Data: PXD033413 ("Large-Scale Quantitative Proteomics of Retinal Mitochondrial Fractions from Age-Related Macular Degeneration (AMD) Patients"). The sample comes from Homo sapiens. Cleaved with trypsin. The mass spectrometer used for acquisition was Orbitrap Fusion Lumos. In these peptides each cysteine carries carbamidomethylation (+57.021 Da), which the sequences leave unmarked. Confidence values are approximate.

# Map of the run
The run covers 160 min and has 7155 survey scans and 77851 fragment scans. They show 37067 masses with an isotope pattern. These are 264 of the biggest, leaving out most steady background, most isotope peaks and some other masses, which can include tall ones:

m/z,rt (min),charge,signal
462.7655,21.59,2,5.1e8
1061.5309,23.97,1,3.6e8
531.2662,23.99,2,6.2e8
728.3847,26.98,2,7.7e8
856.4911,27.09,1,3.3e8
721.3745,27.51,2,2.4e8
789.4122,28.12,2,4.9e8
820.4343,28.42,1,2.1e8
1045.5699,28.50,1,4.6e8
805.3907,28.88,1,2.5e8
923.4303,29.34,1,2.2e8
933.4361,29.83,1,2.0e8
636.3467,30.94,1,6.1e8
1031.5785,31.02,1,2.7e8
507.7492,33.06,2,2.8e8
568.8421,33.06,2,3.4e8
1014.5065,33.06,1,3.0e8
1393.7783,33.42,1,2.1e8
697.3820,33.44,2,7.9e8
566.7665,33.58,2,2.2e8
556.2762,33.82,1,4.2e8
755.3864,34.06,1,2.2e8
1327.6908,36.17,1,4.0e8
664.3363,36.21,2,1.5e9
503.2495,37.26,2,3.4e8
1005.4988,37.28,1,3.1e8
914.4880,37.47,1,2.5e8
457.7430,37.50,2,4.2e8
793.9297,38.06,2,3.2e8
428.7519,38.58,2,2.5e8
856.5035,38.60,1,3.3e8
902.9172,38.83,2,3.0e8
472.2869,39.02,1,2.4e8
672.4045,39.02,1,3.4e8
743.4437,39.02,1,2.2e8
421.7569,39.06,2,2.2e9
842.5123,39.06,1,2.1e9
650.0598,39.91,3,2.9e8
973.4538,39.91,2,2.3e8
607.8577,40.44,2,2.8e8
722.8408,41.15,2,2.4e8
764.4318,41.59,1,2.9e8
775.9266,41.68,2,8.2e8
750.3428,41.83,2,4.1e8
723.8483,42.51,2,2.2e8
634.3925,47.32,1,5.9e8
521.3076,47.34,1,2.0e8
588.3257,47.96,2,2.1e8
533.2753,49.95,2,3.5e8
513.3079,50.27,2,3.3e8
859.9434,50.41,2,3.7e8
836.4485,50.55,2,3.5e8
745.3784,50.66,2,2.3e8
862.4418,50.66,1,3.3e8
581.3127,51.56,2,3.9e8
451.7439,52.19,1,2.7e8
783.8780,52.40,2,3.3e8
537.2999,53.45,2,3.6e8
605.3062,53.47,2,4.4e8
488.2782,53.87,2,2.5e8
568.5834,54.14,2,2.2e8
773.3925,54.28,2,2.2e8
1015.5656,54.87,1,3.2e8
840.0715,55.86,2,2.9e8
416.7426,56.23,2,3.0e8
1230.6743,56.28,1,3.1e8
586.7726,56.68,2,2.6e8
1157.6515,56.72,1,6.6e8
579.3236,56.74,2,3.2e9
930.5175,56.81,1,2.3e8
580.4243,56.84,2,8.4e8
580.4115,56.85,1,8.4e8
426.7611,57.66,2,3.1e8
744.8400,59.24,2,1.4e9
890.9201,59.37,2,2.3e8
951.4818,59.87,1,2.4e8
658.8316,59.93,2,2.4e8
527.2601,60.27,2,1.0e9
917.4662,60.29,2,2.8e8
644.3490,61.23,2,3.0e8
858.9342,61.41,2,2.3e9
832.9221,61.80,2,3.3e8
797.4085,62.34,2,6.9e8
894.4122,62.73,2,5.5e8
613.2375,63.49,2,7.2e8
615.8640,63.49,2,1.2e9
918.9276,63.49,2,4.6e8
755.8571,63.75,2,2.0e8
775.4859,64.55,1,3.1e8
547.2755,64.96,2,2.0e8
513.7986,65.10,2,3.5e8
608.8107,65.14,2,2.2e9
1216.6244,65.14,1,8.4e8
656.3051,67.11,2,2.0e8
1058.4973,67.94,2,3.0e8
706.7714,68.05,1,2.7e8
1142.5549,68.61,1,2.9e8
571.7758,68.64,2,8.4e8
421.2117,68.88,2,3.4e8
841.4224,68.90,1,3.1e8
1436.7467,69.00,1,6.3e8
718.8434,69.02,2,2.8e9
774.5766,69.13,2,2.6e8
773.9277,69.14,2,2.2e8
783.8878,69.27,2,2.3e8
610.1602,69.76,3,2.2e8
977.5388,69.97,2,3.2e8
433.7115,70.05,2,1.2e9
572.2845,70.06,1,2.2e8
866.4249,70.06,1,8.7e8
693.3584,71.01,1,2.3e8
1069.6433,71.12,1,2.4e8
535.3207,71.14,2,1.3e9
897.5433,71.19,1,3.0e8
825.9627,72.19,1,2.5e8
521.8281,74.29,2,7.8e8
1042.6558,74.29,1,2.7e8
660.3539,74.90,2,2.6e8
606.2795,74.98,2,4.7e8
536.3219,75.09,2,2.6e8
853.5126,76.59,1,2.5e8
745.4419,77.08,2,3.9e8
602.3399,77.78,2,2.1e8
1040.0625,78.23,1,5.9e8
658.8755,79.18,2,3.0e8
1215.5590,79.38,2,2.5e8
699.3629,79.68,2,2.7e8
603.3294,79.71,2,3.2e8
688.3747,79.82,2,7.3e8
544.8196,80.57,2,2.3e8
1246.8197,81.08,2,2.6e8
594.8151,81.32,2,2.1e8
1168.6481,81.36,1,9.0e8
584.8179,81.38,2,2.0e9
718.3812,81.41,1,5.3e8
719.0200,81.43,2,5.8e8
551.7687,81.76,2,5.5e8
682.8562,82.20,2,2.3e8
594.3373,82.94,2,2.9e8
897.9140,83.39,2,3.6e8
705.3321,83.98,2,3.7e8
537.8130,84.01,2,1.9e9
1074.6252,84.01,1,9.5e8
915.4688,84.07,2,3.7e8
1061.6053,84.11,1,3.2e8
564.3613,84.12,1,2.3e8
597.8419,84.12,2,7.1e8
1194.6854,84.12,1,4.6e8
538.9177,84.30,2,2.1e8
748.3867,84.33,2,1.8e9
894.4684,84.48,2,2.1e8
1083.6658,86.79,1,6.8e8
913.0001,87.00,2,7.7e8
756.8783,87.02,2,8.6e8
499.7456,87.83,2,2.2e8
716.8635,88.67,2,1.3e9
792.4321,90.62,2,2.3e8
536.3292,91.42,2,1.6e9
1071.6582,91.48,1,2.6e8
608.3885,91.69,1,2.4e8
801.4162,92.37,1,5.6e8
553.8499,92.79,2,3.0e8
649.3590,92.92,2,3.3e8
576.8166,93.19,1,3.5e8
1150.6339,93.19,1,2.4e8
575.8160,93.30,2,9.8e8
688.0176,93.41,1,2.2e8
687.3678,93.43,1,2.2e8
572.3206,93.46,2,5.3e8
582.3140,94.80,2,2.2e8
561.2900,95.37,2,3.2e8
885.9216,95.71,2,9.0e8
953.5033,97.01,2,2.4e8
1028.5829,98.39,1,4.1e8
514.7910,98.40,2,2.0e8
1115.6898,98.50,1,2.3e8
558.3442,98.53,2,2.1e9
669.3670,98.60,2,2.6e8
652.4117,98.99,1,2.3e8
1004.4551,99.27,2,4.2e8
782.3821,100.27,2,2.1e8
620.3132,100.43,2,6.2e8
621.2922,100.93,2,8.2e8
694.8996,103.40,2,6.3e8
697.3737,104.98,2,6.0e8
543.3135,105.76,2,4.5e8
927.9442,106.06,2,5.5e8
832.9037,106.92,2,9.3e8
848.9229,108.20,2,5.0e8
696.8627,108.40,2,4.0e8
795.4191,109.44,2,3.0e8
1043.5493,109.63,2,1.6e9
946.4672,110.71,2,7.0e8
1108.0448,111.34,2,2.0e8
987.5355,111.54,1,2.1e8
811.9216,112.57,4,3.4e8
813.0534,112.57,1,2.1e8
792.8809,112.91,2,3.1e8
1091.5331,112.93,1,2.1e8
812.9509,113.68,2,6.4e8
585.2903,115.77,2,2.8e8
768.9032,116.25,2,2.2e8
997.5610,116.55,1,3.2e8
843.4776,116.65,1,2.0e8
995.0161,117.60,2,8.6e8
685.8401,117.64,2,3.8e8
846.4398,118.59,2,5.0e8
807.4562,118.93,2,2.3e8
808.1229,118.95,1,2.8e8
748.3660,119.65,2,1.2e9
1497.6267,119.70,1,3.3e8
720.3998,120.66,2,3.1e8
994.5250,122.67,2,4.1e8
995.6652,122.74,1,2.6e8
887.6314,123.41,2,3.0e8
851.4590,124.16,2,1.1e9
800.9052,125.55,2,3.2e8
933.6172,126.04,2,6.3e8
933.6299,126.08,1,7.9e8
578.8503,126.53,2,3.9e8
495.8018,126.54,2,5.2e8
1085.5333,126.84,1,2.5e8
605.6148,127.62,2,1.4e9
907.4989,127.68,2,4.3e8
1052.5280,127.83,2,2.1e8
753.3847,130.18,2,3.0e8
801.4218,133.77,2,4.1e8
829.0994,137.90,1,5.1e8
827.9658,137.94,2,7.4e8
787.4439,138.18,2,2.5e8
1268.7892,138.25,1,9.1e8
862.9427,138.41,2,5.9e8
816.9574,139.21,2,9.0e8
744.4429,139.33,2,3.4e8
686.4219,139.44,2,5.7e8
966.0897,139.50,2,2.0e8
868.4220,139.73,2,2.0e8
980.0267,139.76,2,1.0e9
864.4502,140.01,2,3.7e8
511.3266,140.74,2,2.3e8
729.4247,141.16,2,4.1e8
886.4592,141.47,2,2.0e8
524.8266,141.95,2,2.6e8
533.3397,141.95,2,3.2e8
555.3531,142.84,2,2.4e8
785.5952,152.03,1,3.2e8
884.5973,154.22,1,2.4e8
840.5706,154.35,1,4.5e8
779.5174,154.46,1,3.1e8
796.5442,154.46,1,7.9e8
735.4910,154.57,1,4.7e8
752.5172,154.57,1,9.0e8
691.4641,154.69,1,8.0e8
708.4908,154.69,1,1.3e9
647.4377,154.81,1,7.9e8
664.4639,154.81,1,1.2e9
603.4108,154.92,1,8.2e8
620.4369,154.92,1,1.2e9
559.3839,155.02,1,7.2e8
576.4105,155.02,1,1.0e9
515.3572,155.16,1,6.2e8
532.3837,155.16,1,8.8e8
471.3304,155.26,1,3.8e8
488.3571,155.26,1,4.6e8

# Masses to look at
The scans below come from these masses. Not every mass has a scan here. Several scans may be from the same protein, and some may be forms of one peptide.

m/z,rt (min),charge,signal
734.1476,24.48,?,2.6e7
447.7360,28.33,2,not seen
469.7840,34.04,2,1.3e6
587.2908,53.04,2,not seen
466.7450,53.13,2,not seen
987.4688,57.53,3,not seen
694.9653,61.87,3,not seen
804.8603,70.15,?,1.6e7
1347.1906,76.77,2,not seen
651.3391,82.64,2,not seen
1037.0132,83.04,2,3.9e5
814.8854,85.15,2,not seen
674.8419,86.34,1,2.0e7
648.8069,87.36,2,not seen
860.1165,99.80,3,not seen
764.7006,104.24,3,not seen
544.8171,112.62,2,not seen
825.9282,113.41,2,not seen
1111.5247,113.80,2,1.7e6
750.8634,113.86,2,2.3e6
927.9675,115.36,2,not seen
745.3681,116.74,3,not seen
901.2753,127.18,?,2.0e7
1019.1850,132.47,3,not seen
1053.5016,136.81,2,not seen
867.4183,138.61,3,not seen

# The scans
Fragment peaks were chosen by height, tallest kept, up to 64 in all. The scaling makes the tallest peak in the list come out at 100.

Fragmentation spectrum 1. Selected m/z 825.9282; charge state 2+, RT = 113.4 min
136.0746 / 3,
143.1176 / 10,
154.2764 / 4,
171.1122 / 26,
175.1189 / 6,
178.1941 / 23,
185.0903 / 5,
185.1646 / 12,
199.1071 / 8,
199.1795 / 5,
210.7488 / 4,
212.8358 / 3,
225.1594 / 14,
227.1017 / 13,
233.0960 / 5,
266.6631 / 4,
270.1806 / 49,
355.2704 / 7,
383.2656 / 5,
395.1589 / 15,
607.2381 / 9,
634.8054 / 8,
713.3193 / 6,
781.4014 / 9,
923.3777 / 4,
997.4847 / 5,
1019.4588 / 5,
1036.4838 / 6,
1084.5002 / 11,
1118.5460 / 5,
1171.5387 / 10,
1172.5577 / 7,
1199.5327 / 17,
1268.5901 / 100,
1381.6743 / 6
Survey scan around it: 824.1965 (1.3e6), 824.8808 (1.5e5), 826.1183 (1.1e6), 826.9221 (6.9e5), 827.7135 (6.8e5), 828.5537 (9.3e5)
Candidate: VAVLPSSTDVSCLFR
Est. probability: 0.99
Protein: Protein WWC2 (WWC2, Q6AWC2)
Annotated peaks: 175.12 y1; 781.40 y6; 1084.50 y9; 1171.54 y10; 1268.59 y11; 634.81 y11^2+; 1381.67 y12; 171.11 b2; 270.18 b3; 383.27 b4; 143.12 a2; 355.27 a4; 185.09 PS internal

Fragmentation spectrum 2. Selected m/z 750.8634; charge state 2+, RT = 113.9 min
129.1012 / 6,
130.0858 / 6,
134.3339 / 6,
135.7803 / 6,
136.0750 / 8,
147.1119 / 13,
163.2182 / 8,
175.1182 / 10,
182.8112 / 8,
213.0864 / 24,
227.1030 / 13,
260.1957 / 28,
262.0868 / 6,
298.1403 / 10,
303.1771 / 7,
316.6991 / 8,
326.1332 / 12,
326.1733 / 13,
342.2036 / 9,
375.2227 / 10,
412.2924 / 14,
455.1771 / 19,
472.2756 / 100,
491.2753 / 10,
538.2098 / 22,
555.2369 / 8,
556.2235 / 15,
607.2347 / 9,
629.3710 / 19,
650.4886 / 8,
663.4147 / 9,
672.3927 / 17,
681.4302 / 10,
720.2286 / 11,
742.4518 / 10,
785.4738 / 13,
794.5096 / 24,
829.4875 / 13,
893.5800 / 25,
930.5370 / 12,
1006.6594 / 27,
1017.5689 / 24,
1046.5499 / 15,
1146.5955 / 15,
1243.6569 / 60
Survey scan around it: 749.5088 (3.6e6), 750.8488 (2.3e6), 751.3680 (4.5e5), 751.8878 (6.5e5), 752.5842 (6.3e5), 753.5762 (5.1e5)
Candidate: [-17.0265]-QDVETCLSIPDIK
Est. probability: 0.99
Protein: ADP-ribosylation factor-related protein 1 (ARFRP1, Q13795)
Annotated peaks: 147.11 y1; 260.20 y2; 375.22 y3; 472.28 y4; 672.39 y6; 785.47 y7; 1046.55 y9; 326.13 b3; 455.18 b4; 556.22 b5; 129.10 y1-H2O; 130.09 y1-NH3; 538.21 b5-H2O; 298.14 a3

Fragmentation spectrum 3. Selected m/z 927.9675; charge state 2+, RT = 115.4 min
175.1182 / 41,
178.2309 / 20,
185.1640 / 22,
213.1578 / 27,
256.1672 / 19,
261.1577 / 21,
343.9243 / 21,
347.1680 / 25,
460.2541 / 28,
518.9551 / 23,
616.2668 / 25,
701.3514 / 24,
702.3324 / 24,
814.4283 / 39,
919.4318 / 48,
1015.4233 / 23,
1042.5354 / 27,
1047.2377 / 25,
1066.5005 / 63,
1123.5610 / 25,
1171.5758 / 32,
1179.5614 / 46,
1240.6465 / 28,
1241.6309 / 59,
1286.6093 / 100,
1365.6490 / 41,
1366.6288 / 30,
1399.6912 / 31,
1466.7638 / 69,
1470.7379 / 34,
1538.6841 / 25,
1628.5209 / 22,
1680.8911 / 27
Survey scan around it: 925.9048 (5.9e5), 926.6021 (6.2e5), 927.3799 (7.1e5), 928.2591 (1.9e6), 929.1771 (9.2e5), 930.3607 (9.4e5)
Candidate: AALEAIDELDLFGAHGGR
Est. probability: 0.99
Protein: Phosphorylase b kinase regulatory subunit alpha, liver isoform (PHKA2, P46019)
Annotated peaks: 175.12 y1; 701.35 y7; 814.43 y8; 1042.54 y10; 1171.58 y11; 1286.61 y12; 1399.69 y13; 1470.74 y14; 256.17 b3
Further peaks fit a co-eluting peptide: DMNQGELFDCALLGDR/2 at m/z 927.41, with 347.17 y3; 919.43 y8; 1066.50 y9; 1365.65 y12

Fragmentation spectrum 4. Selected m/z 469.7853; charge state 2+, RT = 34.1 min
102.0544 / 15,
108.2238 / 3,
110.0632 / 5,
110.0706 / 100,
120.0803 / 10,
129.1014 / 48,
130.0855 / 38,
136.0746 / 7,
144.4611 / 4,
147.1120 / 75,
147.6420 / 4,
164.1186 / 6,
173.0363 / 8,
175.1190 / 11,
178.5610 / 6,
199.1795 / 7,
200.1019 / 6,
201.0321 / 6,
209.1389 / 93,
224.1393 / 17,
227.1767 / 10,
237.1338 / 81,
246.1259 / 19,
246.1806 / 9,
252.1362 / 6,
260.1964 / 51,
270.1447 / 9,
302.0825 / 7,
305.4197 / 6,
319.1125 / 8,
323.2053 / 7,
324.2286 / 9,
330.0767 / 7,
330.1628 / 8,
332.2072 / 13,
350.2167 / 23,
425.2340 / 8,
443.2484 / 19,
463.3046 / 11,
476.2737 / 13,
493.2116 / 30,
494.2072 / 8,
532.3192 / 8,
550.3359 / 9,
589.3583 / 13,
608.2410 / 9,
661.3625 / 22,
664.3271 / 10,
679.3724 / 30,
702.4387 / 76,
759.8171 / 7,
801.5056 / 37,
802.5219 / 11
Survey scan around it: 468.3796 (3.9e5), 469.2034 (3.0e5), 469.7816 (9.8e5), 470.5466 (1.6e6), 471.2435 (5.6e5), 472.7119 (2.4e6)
Candidate: HVILSEIK
Est. probability: 0.99
Protein: Ribosome quality control complex subunit TCF25 (TCF25, Q9BQ70)
Annotated peaks: 147.11 y1; 260.20 y2; 476.27 y4; 589.36 y5; 702.44 y6; 801.51 y7; 237.13 b2; 350.22 b3; 463.30 b4; 550.34 b5; 679.37 b6; 129.10 y1-H2O; 130.09 y1-NH3; 332.21 b3-H2O; 532.32 b5-H2O; 661.36 b6-H2O; 209.14 a2; 199.18 IL-CO internal; 227.18 IL internal; 330.16 LSE internal; 443.25 ILSE internal; 102.05 imm. E; 110.07 imm. H

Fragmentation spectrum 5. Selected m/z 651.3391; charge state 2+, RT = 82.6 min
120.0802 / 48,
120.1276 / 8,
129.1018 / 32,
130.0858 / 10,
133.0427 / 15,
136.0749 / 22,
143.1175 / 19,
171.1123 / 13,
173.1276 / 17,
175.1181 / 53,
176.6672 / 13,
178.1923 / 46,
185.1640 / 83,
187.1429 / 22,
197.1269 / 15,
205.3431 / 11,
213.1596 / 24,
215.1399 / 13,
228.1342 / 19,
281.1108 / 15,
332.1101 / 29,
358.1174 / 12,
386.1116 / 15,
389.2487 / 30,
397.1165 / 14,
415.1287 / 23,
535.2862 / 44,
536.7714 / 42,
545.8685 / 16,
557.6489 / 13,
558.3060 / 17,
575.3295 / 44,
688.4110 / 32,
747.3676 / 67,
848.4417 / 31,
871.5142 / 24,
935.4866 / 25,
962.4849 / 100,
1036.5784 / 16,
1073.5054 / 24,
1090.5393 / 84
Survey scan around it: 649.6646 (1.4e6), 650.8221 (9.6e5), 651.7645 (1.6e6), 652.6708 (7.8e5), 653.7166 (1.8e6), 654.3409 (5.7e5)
Candidate: KAQDFHWLTR
Est. probability: 0.90
Protein: 2-hydroxyacyl-CoA lyase 1 (HACL1, Q9UJ83)
Annotated peaks: 175.12 y1; 389.25 y3; 575.33 y4; 558.31 y4-NH3; 120.08 imm. F

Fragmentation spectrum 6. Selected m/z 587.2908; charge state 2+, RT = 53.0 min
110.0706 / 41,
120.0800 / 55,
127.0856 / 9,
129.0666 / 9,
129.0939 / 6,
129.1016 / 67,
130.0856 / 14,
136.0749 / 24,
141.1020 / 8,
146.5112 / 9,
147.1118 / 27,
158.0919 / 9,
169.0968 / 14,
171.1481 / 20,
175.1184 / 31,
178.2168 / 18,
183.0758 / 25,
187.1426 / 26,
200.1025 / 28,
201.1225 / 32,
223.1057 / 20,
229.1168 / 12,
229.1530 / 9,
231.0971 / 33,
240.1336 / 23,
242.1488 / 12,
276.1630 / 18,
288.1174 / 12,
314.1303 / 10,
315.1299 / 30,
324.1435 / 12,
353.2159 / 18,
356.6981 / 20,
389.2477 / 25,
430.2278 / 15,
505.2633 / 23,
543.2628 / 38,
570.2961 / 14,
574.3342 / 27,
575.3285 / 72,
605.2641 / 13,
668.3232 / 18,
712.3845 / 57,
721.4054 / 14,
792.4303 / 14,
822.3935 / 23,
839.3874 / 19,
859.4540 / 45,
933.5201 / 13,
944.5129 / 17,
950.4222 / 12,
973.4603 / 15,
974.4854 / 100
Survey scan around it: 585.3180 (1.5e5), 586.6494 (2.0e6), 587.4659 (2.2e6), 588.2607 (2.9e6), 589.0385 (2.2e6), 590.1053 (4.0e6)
Relative to scan 5, this peptide measures about 128.10 Da lighter. Shared peaks include scan 5's y1, y3 and y4.
Candidate: AQDFHWLTR
Est. probability: 0.99
Protein: 2-hydroxyacyl-CoA lyase 1 (HACL1, Q9UJ83)
Annotated peaks: 175.12 y1; 276.16 y2; 389.25 y3; 575.33 y4; 712.38 y5; 356.70 y5^2+; 859.45 y6; 430.23 y6^2+; 974.49 y7; 200.10 b2; 315.13 b3; 158.09 y1-NH3; 543.26 y8-NH3^2+; 183.08 b2-NH3; 324.14 HW internal; 110.07 imm. H; 120.08 imm. F
Further peaks fit a co-eluting peptide: KFNALFAQGNYSEAAK/3 at m/z 586.96, with 147.11 y1; 505.26 y5; 574.33 b5; 668.32 y6; 721.41 b6; 839.39 y8

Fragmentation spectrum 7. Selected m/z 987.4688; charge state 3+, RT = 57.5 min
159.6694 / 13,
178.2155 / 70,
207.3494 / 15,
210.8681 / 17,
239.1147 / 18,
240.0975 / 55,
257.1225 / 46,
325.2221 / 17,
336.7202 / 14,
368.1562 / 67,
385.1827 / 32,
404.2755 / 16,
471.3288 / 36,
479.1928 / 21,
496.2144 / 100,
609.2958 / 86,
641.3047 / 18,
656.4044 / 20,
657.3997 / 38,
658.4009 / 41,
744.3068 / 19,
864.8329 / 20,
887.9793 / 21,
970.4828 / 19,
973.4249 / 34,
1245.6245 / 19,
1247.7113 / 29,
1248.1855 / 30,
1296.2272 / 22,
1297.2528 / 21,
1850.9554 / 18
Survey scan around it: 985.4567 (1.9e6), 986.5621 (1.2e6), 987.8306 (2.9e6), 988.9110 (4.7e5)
Candidate: [-17.0265]-QQQQLLIQQQQQQQQQQTQQNHMS
Est. probability: 0.90
Protein: Protein lin-7 homolog A (LIN7A, O14910)
Annotated peaks: 744.31 y6; 240.10 b2; 368.16 b3; 496.21 b4; 609.30 b5; 479.19 b4-NH3; 385.18 QQQ internal

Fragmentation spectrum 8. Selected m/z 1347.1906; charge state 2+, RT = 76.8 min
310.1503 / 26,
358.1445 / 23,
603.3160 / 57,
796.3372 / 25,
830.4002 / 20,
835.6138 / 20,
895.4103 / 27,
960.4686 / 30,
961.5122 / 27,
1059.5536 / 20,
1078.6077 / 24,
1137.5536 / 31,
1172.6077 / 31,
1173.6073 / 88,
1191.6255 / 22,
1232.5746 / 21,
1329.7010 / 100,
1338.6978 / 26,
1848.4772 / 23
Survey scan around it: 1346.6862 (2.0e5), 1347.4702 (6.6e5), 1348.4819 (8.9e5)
Candidate: TAHLDEEVNKGDILVVATGQPEMVK
Est. probability: 0.90
Protein: C-1-tetrahydrofolate synthase, cytoplasmic (MTHFD1, P11586)
Annotated peaks: 603.32 y5; 960.47 y9; 1059.55 y10; 310.15 b3; 796.34 b7; 895.41 b8; 1137.55 b10; 1338.70 parent-NH3^2+; 358.14 PEM internal

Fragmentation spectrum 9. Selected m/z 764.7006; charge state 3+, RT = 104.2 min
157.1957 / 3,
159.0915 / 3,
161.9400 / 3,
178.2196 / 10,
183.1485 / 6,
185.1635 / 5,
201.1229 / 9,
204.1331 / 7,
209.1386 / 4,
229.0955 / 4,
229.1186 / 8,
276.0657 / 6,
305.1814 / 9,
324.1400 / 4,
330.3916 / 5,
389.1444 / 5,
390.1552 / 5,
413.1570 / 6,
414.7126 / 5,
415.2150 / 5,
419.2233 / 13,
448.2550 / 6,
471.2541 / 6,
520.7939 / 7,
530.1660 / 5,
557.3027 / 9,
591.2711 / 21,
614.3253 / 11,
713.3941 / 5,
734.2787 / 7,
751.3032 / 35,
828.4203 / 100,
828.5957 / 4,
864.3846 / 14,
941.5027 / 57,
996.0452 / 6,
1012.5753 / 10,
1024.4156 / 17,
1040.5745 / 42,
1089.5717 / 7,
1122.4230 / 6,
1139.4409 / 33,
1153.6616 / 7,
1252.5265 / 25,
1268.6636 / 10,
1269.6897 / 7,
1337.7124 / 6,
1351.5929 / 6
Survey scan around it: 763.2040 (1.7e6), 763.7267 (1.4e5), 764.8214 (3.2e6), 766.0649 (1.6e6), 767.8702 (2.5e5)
Candidate: RISAEGVDIVLDCLCGDNTGK
Est. probability: 0.99
Protein: Synaptic vesicle membrane protein VAT-1 homolog-like (VAT1L, Q9HCJ6)
Annotated peaks: 204.13 y2; 305.18 y3; 419.22 y4; 591.27 y6; 751.30 y7; 864.38 y8; 1024.42 y9; 1139.44 y10; 1252.53 y11; 1351.59 y12; 557.30 b5; 614.33 b6; 713.39 b7; 828.42 b8; 414.71 b8^2+; 941.50 b9; 471.25 b9^2+; 1040.57 b10; 520.79 b10^2+; 1153.66 b11; 734.28 y7-NH3; 1122.42 y10-NH3; 1012.58 a10; 201.12 IS internal; 229.12 DI internal; 276.07 DC internal; 415.22 b8^2+ 13C

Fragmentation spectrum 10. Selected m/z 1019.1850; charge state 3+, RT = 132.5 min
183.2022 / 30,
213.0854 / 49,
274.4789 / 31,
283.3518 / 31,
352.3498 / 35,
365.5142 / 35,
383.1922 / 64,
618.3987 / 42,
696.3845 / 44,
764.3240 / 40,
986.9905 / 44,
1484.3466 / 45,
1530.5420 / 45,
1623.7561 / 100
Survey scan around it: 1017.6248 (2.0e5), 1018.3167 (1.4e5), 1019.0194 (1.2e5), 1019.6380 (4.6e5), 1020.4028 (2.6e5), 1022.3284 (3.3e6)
Candidate: PDLGGAIPLGDSLLLPAACESGGPTPSLSHR
Est. probability: 0.60
Protein: HCLS1-binding protein 3 (HS1BP3, Q53T59), if the peptide is right
Annotated peaks: 696.38 y6; 1623.76 y16; 213.09 b2; 383.19 b4

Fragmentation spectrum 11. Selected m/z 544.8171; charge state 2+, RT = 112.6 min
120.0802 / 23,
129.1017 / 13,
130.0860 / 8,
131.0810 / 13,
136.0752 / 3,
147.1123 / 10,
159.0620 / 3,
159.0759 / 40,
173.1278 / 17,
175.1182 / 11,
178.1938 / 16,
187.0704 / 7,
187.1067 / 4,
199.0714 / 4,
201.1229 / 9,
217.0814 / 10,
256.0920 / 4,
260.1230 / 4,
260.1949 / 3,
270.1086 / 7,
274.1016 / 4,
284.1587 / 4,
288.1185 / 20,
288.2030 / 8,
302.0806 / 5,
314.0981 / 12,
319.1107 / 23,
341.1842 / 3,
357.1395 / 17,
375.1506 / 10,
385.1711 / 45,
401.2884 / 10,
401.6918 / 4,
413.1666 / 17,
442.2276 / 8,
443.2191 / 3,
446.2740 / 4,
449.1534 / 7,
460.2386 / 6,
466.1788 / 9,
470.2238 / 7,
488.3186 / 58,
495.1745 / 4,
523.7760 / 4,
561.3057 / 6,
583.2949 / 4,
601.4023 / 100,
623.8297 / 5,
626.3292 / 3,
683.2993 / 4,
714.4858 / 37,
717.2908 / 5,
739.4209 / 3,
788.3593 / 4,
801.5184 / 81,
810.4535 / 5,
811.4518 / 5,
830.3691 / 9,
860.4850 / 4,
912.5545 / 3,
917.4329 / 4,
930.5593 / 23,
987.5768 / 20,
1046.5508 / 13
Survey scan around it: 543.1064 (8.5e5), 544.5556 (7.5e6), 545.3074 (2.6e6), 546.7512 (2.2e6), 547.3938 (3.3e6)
Candidate: TGESILSLLR
Est. probability: 0.99
Protein: Dol-P-Man:Man(5)GlcNAc(2)-PP-Dol alpha-1,3-mannosyltransferase (ALG3, Q92685)
Annotated peaks: 175.12 y1; 288.20 y2; 401.29 y3; 488.32 y4; 601.40 y5; 714.49 y6; 801.52 y7; 930.56 y8; 987.58 y9; 159.08 b2; 288.12 b3; 375.15 b4; 912.55 y8-H2O; 270.11 b3-H2O; 357.14 b4-H2O; 470.22 b5-H2O; 131.08 a2; 260.12 a3; 173.13 SI-CO internal; 187.07 GE internal; 199.07 ES-H2O internal; 201.12 SI internal; 217.08 ES internal; 256.09 GES-H2O internal; 274.10 GES internal

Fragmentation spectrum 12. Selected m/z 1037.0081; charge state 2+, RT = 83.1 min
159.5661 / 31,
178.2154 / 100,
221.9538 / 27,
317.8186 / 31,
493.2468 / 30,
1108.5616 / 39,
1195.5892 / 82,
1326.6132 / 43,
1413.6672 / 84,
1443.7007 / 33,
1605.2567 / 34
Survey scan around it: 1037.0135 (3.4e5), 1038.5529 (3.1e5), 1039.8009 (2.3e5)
Candidate: SLSASTLSMSSGSSLGSLASSR
Est. probability: 0.60
Protein: Protein WWC2 (WWC2, Q6AWC2), if the peptide is right
Annotated peaks: 1108.56 y12; 1195.59 y13; 1326.61 y14; 1413.67 y15

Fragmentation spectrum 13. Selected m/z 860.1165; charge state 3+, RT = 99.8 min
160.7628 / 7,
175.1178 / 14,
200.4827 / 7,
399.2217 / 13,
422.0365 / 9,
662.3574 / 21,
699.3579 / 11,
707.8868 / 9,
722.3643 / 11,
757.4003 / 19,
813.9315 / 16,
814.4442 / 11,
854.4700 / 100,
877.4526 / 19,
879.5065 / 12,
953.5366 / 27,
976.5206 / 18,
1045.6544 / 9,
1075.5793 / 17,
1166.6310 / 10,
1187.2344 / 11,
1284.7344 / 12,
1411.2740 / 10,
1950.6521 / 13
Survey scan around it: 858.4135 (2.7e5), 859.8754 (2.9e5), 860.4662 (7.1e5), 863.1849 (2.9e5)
Candidate: SLRPSPVAAMSTGTFVVSQPLNYR
Est. probability: 0.90
Protein: Isoform 3 of 4-trimethylaminobutyraldehyde dehydrogenase (ALDH9A1, P49189-3)
Annotated peaks: 175.12 y1; 662.36 y5; 877.45 y7; 976.52 y8; 1075.58 y9; 879.51 b9

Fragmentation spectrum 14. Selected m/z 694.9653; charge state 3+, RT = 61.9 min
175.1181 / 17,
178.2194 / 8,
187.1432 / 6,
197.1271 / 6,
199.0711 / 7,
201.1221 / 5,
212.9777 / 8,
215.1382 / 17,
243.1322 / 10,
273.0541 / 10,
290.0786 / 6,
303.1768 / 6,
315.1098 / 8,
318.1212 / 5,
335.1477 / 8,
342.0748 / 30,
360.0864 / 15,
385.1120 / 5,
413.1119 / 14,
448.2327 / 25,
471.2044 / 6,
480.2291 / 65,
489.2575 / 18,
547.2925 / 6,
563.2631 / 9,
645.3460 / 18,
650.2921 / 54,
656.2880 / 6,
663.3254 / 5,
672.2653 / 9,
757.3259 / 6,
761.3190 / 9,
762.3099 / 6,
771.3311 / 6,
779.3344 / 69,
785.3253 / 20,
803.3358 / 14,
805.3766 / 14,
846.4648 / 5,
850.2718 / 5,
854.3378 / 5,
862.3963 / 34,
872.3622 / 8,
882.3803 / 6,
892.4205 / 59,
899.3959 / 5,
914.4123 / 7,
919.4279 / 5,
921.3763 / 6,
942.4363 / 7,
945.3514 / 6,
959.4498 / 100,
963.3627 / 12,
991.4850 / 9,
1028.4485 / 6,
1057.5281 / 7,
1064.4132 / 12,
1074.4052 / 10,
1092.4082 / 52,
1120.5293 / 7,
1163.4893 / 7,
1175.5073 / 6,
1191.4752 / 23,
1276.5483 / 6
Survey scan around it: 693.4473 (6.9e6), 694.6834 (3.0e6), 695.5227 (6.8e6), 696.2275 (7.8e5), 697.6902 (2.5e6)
Candidate: ELCRDECEVLESDLCR
Est. probability: 0.99
Protein: Tyrosine-protein kinase transmembrane receptor ROR2 (ROR2, Q01974)
Annotated peaks: 175.12 y1; 335.15 y2; 448.23 y3; 563.26 y4; 650.29 y5; 779.33 y6; 892.42 y7; 991.49 y8; 1120.53 y9; 243.13 b2; 803.34 b6; 963.36 b7; 1092.41 b8; 1191.48 b9; 318.12 y2-NH3; 761.32 y6-H2O; 762.31 y6-NH3; 656.29 b5-H2O; 785.33 b6-H2O; 945.35 b7-H2O; 1074.41 b8-H2O; 215.14 a2; 1064.41 a8; 290.08 EC internal

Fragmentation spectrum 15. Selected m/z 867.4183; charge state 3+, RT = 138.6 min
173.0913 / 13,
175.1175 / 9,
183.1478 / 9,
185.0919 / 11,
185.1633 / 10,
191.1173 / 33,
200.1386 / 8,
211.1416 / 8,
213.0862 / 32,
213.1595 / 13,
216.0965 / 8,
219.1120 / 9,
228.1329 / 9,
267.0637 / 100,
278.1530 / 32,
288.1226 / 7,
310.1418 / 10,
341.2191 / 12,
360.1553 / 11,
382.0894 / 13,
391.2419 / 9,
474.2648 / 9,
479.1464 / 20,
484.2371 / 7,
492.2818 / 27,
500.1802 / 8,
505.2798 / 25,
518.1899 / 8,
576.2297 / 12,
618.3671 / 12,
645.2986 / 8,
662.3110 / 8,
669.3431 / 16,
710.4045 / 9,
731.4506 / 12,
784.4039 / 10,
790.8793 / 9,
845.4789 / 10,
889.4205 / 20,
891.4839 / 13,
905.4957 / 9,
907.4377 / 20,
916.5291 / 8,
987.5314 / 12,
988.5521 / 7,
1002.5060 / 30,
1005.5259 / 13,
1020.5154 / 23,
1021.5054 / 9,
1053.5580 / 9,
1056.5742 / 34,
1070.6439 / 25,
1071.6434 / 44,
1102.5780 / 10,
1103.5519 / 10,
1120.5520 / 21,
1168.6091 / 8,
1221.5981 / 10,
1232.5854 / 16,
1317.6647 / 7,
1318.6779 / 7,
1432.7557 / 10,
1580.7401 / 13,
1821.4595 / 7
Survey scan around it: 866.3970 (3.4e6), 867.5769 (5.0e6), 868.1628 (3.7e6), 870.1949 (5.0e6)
Candidate: AFSYLSHTIPDFTDNCLINIMK
Est. probability: 0.99
Protein: Beta,beta-carotene 15,15'-dioxygenase (BCO1, Q9HAY6)
Annotated peaks: 278.15 y2; 391.24 y3; 505.28 y4; 618.37 y5; 731.45 y6; 891.48 y7; 1005.53 y8; 1120.55 y9; 1221.60 y10; 1580.74 y13; 790.88 y13^2+; 219.11 b2; 907.44 b8; 1020.52 b9; 1232.59 b11; 889.42 b8-H2O; 1002.51 b9-H2O; 191.12 a2; 341.22 LIN internal; 360.16 PDF internal; 576.23 PDFTD internal

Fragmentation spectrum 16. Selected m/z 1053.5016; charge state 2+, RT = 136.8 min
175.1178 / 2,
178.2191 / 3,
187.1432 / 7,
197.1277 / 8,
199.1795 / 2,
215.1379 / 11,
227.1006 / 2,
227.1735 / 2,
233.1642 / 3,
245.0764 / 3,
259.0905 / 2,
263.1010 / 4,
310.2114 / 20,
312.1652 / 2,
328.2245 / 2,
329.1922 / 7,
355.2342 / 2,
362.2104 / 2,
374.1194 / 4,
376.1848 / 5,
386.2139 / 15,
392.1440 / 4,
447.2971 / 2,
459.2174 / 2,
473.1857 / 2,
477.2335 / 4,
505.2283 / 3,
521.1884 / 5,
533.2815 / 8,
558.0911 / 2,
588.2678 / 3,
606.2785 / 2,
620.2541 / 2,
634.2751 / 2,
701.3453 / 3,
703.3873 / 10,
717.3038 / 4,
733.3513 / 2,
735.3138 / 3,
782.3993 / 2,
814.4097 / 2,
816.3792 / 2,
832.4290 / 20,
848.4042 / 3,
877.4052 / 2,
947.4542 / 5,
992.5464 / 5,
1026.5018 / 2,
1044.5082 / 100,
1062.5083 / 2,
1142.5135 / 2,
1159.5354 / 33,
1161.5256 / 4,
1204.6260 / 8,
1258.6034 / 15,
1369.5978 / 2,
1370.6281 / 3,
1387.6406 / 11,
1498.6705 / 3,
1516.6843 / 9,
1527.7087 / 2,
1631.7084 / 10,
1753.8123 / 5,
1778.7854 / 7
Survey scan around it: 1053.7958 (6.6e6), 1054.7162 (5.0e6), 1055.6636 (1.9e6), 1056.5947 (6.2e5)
Candidate: LTIFDEEVDPDEGLFGPGR
Est. probability: 0.99
Protein: HCLS1-binding protein 3 (HS1BP3, Q53T59)
Annotated peaks: 175.12 y1; 329.19 y3; 386.21 y4; 533.28 y5; 703.39 y7; 832.43 y8; 1044.51 y10; 1258.60 y12; 1387.64 y13; 1516.68 y14; 1631.71 y15; 1778.79 y16; 215.14 b2; 328.22 b3; 848.40 b7; 1062.51 b9; 1159.54 b10; 312.17 y3-NH3; 814.41 y8-H2O; 1026.50 y10-H2O; 1142.51 y11-NH3; 1370.63 y13-NH3; 1498.67 y14-H2O; 197.13 b2-H2O; 310.21 b3-H2O; 701.35 b6-H2O; 187.14 a2; 245.08 DE internal; 259.09 EE internal; 263.10 FD internal; 374.12 DEE internal; 376.18 IFD internal; 392.14 FDE internal; 473.19 DEEV internal; 477.23 TIFD internal; 505.23 IFDE internal; 521.19 FDEE internal

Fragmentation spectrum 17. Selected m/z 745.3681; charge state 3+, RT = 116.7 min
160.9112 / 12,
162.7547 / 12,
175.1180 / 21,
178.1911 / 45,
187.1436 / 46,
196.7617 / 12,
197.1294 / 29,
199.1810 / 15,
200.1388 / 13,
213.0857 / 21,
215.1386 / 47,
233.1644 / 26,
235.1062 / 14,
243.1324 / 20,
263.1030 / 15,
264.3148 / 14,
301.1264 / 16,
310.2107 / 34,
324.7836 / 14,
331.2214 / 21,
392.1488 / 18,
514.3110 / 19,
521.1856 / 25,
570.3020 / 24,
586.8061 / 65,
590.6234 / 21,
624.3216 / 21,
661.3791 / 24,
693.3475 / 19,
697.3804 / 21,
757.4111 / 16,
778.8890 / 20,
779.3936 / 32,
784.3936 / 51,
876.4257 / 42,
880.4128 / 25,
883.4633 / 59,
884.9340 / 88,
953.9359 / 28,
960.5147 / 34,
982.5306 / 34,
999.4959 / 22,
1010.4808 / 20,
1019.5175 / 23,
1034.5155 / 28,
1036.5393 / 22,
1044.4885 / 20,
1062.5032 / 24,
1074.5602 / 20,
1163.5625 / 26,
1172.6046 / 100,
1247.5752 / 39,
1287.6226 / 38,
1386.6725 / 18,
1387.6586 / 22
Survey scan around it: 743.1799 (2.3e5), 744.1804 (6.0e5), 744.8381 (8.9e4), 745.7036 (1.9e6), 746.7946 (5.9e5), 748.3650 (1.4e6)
Compared with scan 16, the neutral mass is about 128.09 Da heavier. The peaks in common include scan 16's b2 and b9. Moved by the same mass: that scan's y4 to 514.31 (y5 here), y5 to 661.38 (y6 here), y8 to 960.51 (y9 here), y10 to 1172.60 (y11 here).
Candidate: LTIFDEEVDPDEGLFGPGRK
Est. probability: 0.90
Protein: HCLS1-binding protein 3 (HS1BP3, Q53T59)
Annotated peaks: 514.31 y5; 661.38 y6; 960.51 y9; 1172.60 y11; 586.81 y11^2+; 1287.62 y12; 880.41 y16^2+; 953.94 y17^2+; 1010.48 y18^2+; 215.14 b2; 1062.50 b9; 1044.49 b19^2+; 197.13 b2-H2O; 310.21 b3-H2O; 187.14 a2; 521.19 FDEE internal

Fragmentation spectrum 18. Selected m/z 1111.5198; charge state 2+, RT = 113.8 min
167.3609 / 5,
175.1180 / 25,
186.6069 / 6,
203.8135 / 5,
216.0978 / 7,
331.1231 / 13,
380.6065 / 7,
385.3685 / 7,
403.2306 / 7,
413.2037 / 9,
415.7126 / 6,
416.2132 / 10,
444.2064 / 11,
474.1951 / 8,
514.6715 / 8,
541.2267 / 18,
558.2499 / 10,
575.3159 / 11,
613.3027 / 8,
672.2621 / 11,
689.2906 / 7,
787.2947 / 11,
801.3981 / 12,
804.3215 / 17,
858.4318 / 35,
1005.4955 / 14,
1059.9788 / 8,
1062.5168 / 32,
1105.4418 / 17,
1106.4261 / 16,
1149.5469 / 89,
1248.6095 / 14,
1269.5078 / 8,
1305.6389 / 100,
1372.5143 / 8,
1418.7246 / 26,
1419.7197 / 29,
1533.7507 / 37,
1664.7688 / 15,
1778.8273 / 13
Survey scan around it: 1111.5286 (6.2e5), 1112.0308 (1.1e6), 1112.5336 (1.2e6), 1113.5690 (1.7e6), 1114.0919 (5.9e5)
Candidate: SGADLNMDIGVSGFGPETAIDR
Est. probability: 0.99
Protein: Low-density lipoprotein receptor-related protein 2 (LRP2, P98164)
Annotated peaks: 175.12 y1; 403.23 y3; 575.32 y5; 801.40 y7; 858.43 y8; 1005.50 y9; 1062.52 y10; 1149.55 y11; 1248.61 y12; 1305.64 y13; 1418.72 y14; 1533.75 y15; 1664.77 y16; 1778.83 y17; 216.10 b3; 331.12 b4; 444.21 b5; 558.25 b6; 689.29 b7; 804.32 b8; 541.23 b6-NH3; 672.26 b7-NH3; 787.29 b8-NH3; 416.21 a5; 1419.72 y14 13C

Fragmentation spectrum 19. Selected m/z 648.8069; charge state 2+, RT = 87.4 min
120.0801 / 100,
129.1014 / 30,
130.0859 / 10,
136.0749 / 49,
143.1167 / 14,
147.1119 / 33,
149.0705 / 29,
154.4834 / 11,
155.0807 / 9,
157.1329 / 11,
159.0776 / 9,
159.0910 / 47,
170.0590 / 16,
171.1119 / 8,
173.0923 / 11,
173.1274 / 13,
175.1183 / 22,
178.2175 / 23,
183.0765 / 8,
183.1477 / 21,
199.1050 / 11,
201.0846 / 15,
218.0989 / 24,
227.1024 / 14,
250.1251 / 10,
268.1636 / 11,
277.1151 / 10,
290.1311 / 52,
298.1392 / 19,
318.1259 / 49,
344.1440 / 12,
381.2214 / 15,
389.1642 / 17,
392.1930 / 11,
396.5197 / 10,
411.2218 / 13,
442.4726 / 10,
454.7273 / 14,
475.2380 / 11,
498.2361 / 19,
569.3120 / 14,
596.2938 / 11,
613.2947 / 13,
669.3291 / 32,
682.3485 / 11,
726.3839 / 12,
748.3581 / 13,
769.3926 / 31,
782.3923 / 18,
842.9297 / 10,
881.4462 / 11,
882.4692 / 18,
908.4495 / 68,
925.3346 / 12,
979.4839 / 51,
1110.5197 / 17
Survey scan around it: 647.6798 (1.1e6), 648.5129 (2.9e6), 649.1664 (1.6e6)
Candidate: WMAPEAIMYGK
Est. probability: 0.99
Protein: Tyrosine-protein kinase transmembrane receptor ROR2 (ROR2, Q01974)
Annotated peaks: 147.11 y1; 498.24 y4; 682.35 y6; 908.45 y8; 454.73 y8^2+; 979.48 y9; 1110.52 y10; 318.13 b2; 389.16 b3; 129.10 y1-H2O; 130.09 y1-NH3; 290.13 a2; 298.14 APE internal; 411.22 PEAI internal; 136.07 imm. Y; 159.09 imm. W

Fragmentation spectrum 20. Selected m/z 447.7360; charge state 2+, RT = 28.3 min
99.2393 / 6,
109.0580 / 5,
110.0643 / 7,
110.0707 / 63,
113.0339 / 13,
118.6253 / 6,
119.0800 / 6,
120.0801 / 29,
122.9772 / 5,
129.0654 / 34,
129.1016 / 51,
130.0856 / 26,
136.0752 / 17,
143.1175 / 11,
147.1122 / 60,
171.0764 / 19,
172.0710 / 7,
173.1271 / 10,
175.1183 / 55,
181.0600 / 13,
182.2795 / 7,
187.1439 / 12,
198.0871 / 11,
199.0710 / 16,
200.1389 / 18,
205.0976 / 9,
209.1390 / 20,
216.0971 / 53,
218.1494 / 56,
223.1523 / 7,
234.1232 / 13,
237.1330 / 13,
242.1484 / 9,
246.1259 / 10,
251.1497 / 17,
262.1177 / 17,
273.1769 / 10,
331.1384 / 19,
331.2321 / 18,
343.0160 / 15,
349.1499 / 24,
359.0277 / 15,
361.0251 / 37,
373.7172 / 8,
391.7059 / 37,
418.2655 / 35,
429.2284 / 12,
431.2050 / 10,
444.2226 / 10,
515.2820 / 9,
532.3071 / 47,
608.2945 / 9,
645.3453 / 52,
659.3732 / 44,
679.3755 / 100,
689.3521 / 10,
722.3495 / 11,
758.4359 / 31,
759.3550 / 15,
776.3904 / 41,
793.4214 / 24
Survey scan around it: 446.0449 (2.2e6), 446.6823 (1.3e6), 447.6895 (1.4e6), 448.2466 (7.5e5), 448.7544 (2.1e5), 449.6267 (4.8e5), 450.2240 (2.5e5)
Candidate: TNFNSIAK
Est. probability: 0.99
Protein: sn-1-specific diacylglycerol lipase ABHD11 (ABHD11, Q8NFV4)
Annotated peaks: 147.11 y1; 218.15 y2; 331.23 y3; 418.27 y4; 532.31 y5; 679.38 y6; 793.42 y7; 216.10 b2; 129.10 y1-H2O; 130.09 y1-NH3; 200.14 y2-H2O; 515.28 y5-NH3; 776.39 y7-NH3; 198.09 b2-H2O; 199.07 b2-NH3; 331.14 FNS-H2O internal; 349.15 FNS internal; 120.08 imm. F

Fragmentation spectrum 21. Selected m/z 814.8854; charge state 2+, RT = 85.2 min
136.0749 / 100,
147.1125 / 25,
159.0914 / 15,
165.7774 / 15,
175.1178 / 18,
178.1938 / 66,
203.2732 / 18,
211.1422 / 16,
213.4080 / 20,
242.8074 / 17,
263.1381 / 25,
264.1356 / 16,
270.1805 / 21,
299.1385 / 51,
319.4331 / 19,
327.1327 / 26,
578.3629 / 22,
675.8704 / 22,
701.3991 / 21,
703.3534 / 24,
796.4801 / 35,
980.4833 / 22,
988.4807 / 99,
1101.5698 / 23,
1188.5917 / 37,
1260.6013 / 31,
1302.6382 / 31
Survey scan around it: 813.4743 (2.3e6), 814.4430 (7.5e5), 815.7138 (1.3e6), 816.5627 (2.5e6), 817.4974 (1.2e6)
Candidate: YYNSIGDIIDHYR
Est. probability: 0.99
Protein: Ras GTPase-activating protein 1 (RASA1, P20936)
Annotated peaks: 175.12 y1; 703.35 y5; 988.48 y8; 1101.57 y9; 1188.59 y10; 1302.64 y11; 327.13 b2; 299.14 a2; 136.07 imm. Y

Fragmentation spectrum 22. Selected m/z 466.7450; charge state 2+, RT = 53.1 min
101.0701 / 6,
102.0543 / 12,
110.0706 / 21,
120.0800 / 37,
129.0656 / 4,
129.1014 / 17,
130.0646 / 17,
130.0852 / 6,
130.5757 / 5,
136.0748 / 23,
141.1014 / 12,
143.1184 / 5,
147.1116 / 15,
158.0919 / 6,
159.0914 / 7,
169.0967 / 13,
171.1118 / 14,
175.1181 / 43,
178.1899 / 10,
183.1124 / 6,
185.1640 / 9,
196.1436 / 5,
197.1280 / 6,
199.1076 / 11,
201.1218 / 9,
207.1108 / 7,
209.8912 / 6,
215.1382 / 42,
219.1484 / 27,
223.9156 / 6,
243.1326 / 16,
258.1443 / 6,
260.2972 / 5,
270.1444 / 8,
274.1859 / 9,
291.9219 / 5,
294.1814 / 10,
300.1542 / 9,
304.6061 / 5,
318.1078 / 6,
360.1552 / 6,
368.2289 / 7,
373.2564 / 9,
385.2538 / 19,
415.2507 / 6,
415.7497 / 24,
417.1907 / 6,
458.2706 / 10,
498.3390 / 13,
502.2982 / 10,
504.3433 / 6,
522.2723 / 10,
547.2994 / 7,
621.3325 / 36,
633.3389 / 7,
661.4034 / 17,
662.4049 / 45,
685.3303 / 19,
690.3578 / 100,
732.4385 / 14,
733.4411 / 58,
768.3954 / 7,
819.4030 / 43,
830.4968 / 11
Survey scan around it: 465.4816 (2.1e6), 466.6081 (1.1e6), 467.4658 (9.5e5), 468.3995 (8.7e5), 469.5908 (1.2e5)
Candidate: LEGMEVVR
Est. probability: 0.99
Protein: Peptidyl-prolyl cis-trans isomerase B (PPIB, P23284)
Annotated peaks: 175.12 y1; 274.19 y2; 373.26 y3; 502.30 y4; 633.34 y5; 690.36 y6; 819.40 y7; 243.13 b2; 300.15 b3; 158.09 y1-NH3; 215.14 a2; 318.11 EGM internal; 360.16 MEV internal; 102.05 imm. E

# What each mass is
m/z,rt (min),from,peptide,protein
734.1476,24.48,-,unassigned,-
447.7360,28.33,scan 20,TNFNSIAK,ABHD11
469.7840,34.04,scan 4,HVILSEIK,TCF25
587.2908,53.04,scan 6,AQDFHWLTR,HACL1
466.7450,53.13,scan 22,LEGMEVVR,PPIB
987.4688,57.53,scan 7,[-17.0265]-QQQQLLIQQQQQQQQQQTQQNHMS,LIN7A
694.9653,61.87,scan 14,ELCRDECEVLESDLCR,ROR2
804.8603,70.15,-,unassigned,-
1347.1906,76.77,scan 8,TAHLDEEVNKGDILVVATGQPEMVK,MTHFD1
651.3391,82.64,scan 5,KAQDFHWLTR,HACL1
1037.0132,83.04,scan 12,SLSASTLSMSSGSSLGSLASSR (uncertain),"WWC2, if the peptide is right"
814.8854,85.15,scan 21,YYNSIGDIIDHYR,RASA1
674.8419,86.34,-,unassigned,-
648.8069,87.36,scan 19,WMAPEAIMYGK,ROR2
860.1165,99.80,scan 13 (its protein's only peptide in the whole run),SLRPSPVAAMSTGTFVVSQPLNYR,ALDH9A1 (rests on one peptide)
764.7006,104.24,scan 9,RISAEGVDIVLDCLCGDNTGK,VAT1L
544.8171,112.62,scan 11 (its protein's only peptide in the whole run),TGESILSLLR,ALG3 (rests on one peptide)
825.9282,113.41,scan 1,VAVLPSSTDVSCLFR,WWC2
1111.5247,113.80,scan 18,SGADLNMDIGVSGFGPETAIDR,LRP2
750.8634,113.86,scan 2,[-17.0265]-QDVETCLSIPDIK,ARFRP1
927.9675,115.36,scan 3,AALEAIDELDLFGAHGGR,PHKA2
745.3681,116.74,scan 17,LTIFDEEVDPDEGLFGPGRK,HS1BP3
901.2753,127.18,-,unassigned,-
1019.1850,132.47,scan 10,PDLGGAIPLGDSLLLPAACESGGPTPSLSHR (uncertain),"HS1BP3, if the peptide is right"
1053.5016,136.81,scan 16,LTIFDEEVDPDEGLFGPGR,HS1BP3
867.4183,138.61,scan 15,AFSYLSHTIPDFTDNCLINIMK,BCO1

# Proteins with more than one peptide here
- Scans 5 and 6: 2 peptides of 2-hydroxyacyl-CoA lyase 1 (HACL1, Q9UJ83). These scans cover residues 566-575 of its 578 residues.
- Scans 14 and 19: 2 peptides of Tyrosine-protein kinase transmembrane receptor ROR2 (ROR2, Q01974). These scans cover residues 250-265 and 658-668 of its 943 residues.
- Scans 16 and 17: 2 peptides of HCLS1-binding protein 3 (HS1BP3, Q53T59). These scans cover residues 228-247 of its 392 residues. Scan 10 may belong here too.